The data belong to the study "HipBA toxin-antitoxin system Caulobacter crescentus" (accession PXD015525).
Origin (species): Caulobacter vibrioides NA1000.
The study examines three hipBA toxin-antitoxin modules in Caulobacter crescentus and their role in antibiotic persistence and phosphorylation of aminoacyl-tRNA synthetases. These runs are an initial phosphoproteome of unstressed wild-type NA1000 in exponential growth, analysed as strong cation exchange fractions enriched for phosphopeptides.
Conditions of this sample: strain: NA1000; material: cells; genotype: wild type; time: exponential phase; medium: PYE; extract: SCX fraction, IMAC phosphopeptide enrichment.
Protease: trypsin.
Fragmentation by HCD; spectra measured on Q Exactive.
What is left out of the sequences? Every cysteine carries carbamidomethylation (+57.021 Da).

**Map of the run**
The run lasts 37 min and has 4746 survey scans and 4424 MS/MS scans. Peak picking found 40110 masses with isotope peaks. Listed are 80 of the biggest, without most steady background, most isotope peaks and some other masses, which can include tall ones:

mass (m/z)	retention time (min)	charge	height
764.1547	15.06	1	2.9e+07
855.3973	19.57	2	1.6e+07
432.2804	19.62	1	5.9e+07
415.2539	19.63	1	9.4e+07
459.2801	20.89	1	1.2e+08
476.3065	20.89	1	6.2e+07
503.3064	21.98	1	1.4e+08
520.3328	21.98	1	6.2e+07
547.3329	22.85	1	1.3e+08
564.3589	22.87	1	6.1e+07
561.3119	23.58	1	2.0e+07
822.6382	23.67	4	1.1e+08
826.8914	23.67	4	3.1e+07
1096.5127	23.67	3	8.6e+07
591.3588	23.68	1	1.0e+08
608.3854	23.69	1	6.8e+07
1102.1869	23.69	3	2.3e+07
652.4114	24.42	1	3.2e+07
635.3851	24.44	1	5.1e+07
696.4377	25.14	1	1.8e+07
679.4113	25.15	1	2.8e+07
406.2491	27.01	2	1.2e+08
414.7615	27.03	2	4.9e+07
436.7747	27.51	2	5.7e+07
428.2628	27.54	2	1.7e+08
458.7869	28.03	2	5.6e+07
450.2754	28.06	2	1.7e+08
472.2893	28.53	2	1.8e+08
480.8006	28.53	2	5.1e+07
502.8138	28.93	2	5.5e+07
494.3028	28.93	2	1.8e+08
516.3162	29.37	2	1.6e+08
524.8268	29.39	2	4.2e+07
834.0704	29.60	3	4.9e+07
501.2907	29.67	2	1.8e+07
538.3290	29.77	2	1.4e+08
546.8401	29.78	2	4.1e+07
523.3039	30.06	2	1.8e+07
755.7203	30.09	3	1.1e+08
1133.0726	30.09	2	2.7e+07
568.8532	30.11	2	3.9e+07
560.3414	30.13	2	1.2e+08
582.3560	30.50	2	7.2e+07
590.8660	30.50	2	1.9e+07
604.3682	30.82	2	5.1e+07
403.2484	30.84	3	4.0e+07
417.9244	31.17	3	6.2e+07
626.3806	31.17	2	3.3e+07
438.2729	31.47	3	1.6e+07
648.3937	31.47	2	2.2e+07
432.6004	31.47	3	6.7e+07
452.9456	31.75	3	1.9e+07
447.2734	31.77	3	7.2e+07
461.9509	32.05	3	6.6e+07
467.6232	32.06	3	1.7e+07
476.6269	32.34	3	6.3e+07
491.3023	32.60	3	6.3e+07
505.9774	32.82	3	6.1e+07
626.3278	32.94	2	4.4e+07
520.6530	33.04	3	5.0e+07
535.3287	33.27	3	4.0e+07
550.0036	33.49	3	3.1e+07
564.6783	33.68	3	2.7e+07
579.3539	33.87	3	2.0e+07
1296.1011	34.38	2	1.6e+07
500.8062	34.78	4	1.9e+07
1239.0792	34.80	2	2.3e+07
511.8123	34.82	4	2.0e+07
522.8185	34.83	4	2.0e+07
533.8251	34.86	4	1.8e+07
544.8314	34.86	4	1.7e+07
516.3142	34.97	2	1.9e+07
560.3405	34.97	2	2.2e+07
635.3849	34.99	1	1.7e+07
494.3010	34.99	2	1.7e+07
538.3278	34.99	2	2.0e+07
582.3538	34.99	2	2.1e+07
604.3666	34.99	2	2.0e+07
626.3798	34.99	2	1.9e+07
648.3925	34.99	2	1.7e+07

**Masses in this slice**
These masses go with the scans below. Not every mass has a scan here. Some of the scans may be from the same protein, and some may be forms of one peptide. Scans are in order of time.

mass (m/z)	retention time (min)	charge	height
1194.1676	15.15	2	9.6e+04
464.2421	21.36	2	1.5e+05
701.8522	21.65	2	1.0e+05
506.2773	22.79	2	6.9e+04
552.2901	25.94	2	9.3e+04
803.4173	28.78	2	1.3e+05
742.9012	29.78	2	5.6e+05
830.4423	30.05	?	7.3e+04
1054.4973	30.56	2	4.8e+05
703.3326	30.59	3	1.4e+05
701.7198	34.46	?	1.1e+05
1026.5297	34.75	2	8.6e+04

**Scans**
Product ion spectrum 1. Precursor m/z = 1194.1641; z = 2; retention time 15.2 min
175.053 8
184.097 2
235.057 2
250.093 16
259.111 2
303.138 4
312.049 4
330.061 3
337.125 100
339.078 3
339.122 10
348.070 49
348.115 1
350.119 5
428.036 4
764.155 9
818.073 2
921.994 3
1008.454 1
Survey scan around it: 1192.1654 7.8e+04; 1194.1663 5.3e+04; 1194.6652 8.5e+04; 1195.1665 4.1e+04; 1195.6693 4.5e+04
Fragment ions: none
ID: unidentified

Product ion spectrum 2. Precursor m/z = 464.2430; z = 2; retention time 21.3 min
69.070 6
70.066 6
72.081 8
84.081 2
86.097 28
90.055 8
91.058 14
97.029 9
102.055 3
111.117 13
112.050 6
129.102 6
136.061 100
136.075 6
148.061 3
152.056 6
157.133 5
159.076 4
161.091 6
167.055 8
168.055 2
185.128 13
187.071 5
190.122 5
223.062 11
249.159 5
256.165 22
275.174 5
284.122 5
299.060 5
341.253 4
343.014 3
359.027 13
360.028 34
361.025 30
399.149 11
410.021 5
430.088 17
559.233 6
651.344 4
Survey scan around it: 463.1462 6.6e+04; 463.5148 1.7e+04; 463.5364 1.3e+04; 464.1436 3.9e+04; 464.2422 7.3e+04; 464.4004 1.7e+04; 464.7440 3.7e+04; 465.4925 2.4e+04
Fragment ions: {"y1 +A": 90.055, "y2 +A": 161.091, "y6": 559.233, "b2 +LA": 185.128, "b3 +A": 256.165, "a2": 157.133, "internal PGE": 284.122, "internal PGED": 399.149, "P immonium": 70.066, "L/I immonium": 86.097, "E immonium": 102.055}
ID: LAALPGEDAA
Confidence in the match: 75%
Lower-ranked matches: none found
From: Two-component response regulator (CCNA_02854, A0A0H3CBM5), if the peptide is right

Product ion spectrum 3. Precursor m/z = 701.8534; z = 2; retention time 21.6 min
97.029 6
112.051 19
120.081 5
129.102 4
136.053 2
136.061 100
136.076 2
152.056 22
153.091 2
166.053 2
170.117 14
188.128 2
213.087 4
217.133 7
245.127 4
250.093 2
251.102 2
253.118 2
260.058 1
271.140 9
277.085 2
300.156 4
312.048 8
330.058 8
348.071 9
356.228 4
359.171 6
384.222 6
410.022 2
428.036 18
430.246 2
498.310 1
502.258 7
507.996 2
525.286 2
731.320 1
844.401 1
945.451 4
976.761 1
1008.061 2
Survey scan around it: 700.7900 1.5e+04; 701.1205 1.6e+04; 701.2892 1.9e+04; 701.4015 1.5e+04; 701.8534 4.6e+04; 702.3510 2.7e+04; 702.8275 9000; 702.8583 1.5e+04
Fragment ions: {"y5": 502.258, "y7 +DN": 731.320, "y8 +L": 844.401, "y9 +T": 945.451, "b2 +PF": 245.127, "b3 +N": 359.171, "y1-H2O": 129.102, "a2": 217.133, "F immonium": 120.081}
ID: PFNVTLDNPGSNK
Confidence in the match: 90%
Lower-ranked matches: none found
From: Uncharacterized protein (CCNA_03557, A0A0H3CBW5)

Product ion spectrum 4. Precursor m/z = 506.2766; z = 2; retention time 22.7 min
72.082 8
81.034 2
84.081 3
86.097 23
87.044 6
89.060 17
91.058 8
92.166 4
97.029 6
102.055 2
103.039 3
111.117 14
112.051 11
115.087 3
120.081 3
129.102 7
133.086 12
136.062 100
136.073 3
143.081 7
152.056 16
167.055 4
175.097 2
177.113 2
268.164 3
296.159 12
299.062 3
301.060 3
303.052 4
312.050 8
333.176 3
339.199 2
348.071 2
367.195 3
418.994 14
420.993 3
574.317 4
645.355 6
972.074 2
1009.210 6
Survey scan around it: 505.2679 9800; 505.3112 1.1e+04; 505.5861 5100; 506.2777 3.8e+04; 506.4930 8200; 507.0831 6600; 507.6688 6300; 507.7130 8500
Fragment ions: {"y3 +ADK": 333.176, "y6 +AAV": 574.317, "y7 +A": 645.355, "b3 +[Gln->pyro-Glu]-QLA": 296.159, "b4 +A": 367.195, "y1-H2O": 129.102, "a3": 268.164, "a4": 339.199, "V immonium": 72.082, "K-NH3 immonium": 84.081, "L/I immonium": 86.097}
ID: [Gln->pyro-Glu]-QLAAAAAVADK
Confidence in the match: 90%
Lower-ranked matches: none found
From: DEAD-box ATP-dependent RNA helicase RhpA (CCNA_00878, A0A0H3C5T6)

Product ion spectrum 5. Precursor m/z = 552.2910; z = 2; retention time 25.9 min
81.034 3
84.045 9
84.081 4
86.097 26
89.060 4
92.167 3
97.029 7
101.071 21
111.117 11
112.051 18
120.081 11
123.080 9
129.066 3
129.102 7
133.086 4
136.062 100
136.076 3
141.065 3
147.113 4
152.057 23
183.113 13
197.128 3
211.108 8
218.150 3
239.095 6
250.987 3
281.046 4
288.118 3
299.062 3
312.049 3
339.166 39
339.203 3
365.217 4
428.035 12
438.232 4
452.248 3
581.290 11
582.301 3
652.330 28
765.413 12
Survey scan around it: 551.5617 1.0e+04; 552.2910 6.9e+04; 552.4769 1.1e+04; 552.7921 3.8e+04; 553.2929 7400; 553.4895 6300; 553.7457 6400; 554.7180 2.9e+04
Fragment ions: {"y1 +K": 147.113, "y2 +A": 218.150, "y3 +F": 365.217, "y5 +TD": 581.290, "y6 +A": 652.330, "y7 +I": 765.413, "b2 +[Gln->pyro-Glu]-QV": 211.108, "b3 +Q": 339.166, "b4 +I": 452.248, "y1-H2O": 129.102, "y8-H2O++": 438.232, "a1": 84.045, "a2": 183.113, "internal ATD": 288.118, "K-NH3 immonium": 84.081, "L/I immonium": 86.097, "Q immonium": 101.071, "F immonium": 120.081}
ID: [Gln->pyro-Glu]-QVQIATDFAK
Confidence in the match: 99%
Lower-ranked matches: none found
From: DUF1993 domain-containing protein (CCNA_03769, A0A0H3CD32)

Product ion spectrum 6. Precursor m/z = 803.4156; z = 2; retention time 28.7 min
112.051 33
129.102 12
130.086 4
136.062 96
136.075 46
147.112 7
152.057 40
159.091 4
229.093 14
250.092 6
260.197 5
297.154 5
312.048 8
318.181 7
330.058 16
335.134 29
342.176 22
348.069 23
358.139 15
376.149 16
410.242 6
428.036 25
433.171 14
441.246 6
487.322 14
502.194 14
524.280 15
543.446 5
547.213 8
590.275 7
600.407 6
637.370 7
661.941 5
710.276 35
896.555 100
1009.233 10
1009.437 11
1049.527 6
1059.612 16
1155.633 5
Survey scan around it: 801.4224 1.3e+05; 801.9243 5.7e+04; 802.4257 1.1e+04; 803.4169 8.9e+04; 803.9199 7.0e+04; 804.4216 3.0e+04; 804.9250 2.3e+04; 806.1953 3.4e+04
Fragment ions: {"y1 +K": 147.112, "y2 +L": 260.197, "y4 +NI": 487.322, "y5 +L": 600.407, "y8 +PAQ": 896.555, "y9 +Y": 1059.612, "b3 +[Gln->pyro-Glu]-QTY": 376.149, "b4 +G": 433.171, "b5 +N": 547.213, "b6 +Y": 710.276, "y1-H2O": 129.102, "y1-NH3": 130.086, "b3-H2O": 358.139, "internal PAQ": 297.154, "internal YGN": 335.134, "internal PAQL": 410.242, "internal PAQLN": 524.280, "internal PAQLNI": 637.370, "Y immonium": 136.075}
ID: [Gln->pyro-Glu]-QTYGNYPAQLNILK
Confidence in the match: 99%
Lower-ranked matches: none found
From: Multifunctional fatty acid oxidation complex subunit alpha FadJ (CCNA_00074, A0A0H3C4F3)

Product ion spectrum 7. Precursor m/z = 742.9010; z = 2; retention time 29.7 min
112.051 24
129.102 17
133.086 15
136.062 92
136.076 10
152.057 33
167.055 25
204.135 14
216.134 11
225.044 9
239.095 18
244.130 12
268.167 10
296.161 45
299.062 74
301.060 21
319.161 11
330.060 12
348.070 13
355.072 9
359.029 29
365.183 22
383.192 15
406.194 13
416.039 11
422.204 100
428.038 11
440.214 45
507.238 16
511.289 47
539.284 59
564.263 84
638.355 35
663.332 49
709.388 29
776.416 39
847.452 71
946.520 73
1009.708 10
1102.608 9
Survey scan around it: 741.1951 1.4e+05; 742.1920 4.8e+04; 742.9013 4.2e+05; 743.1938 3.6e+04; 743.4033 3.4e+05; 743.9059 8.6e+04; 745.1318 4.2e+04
Fragment ions: {"y2 +GK": 204.135, "y3 +D": 319.161, "y4 +S": 406.194, "y5 +T": 507.238, "y6 +G": 564.263, "y7 +V": 663.332, "y8 +L": 776.416, "y9 +A": 847.452, "y10 +V": 946.520, "y12 +GV": 1102.608, "b3 +[Gln->pyro-Glu]-QLA": 296.161, "b4 +S": 383.192, "b5 +G": 440.214, "b6 +V": 539.284, "b7 +V": 638.355, "b8 +A": 709.388, "y1-H2O": 129.102, "b4-H2O": 365.183, "b5-H2O": 422.204, "a3": 268.167, "a6": 511.289, "internal SGV": 244.130}
ID: [Gln->pyro-Glu]-QLASGVVALVGTSDGK
Confidence in the match: 99%
Lower-ranked matches: none found
From: Alanine--tRNA ligase (alaS, Q9A5C1)

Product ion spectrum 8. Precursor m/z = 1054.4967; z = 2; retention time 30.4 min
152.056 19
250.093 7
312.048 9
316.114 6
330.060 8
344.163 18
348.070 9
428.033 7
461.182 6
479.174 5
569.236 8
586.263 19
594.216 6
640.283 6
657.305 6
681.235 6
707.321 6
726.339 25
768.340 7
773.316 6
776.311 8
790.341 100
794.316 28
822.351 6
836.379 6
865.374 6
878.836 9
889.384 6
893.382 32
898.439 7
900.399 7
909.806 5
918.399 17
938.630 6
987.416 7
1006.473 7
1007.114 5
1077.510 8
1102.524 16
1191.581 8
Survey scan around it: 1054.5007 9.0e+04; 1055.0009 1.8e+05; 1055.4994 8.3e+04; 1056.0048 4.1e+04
Fragment ions: {"y5": 594.216, "y7 +PV": 790.341, "y8 +Q": 918.399, "y10 +AL": 1102.524, "b3 +ADE": 316.114, "b4 +Y": 479.174, "b6 +SD": 681.235, "b7 +L": 794.316, "b8 +V": 893.382, "b9 +I": 1006.473, "b10 +A": 1077.510, "y7-CH4SO": 726.339, "y7-NH3": 773.316, "b7-H2O": 776.311, "internal PVM[Oxidation]": 344.163, "internal M[Oxidation]NQA": 461.182, "internal PVM[Oxidation]NQ": 586.263, "internal PVM[Oxidation]NQA": 657.305}
ID: ADEYSDLVIALQPVM[Oxidation]NQAD
Confidence in the match: 99%
Lower-ranked matches: none found
From: Uncharacterized protein (CCNA_01505, A0A0H3C6S9)

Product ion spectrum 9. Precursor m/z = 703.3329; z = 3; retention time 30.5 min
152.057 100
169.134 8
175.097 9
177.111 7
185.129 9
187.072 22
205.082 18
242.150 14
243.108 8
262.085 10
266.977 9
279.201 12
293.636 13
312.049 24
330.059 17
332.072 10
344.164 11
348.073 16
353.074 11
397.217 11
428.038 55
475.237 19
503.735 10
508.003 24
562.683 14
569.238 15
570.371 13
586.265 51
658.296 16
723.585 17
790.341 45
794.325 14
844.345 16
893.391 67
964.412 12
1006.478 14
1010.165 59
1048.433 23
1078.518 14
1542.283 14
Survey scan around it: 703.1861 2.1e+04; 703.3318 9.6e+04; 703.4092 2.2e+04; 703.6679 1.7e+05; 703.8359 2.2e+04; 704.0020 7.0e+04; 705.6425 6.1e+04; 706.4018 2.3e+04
The same neutral mass as scan 8, at another charge and at about the same time. The peaks in common include scan 8's b7, b8, b9 and y7.
Fragment ions: {"y2 +AD": 205.082, "y7": 790.341, "b2 +AD": 187.072, "b7": 794.325, "b8 +V": 893.391, "b9 +I": 1006.478, "internal PVM[Oxidation]": 344.164, "internal PVM[Oxidation]NQ": 586.265}
ID: ADEYSDLVIALQPVM[Oxidation]NQAD
Confidence in the match: 90%
Lower-ranked matches: none found
From: Uncharacterized protein (CCNA_01505, A0A0H3C6S9)

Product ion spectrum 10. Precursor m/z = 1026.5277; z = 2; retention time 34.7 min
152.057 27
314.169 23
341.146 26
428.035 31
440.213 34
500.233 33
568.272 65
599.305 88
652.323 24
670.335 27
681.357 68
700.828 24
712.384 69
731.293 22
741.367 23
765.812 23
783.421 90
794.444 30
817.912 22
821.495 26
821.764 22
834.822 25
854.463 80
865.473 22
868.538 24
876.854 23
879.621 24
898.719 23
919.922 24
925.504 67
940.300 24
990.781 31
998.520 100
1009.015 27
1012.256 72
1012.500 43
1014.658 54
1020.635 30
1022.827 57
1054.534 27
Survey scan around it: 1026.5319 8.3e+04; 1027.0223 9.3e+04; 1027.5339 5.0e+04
Fragment ions: {"y10": 998.520, "b5": 500.233, "b6 +V": 599.305, "b7 +L": 712.384, "b8 +A": 783.421, "b9 +A": 854.463, "b10 +A": 925.504, "b11 +E": 1054.534, "internal LEA": 314.169, "internal PGDA": 341.146, "internal PGDAV": 440.213, "internal PGDAVQ": 568.272}
ID: ADLEAVLAAAEPGDAVQILAD
Confidence in the match: 85%
Lower-ranked matches: none found
From: L,D-transpeptidase LdtX (ldtX, A0A0H3CG77)

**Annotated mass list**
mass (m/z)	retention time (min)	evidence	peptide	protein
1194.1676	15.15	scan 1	unlabelled	-
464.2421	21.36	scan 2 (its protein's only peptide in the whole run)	LAALPGEDAA (uncertain)	Two-component response regulator (A0A0H3CBM5), if the peptide is right (rests on one peptide)
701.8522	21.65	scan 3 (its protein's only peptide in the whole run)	PFNVTLDNPGSNK	Uncharacterized protein (A0A0H3CBW5) (rests on one peptide)
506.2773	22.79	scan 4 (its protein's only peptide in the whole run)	[Gln->pyro-Glu]-QLAAAAAVADK	DEAD-box ATP-dependent RNA helicase RhpA (A0A0H3C5T6) (rests on one peptide)
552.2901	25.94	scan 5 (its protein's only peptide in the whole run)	[Gln->pyro-Glu]-QVQIATDFAK	DUF1993 domain-containing protein (A0A0H3CD32) (rests on one peptide)
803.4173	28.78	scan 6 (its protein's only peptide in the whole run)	[Gln->pyro-Glu]-QTYGNYPAQLNILK	Multifunctional fatty acid oxidation complex subunit alpha FadJ (A0A0H3C4F3) (rests on one peptide)
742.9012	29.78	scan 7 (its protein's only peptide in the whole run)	[Gln->pyro-Glu]-QLASGVVALVGTSDGK	alaS (rests on one peptide)
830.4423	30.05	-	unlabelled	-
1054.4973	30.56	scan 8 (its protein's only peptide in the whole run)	ADEYSDLVIALQPVM[Oxidation]NQAD	Uncharacterized protein (A0A0H3C6S9) (rests on one peptide)
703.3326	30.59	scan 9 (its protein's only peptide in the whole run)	ADEYSDLVIALQPVM[Oxidation]NQAD	Uncharacterized protein (A0A0H3C6S9) (rests on one peptide)
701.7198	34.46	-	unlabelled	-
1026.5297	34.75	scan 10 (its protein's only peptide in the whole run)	ADLEAVLAAAEPGDAVQILAD	ldtX (rests on one peptide)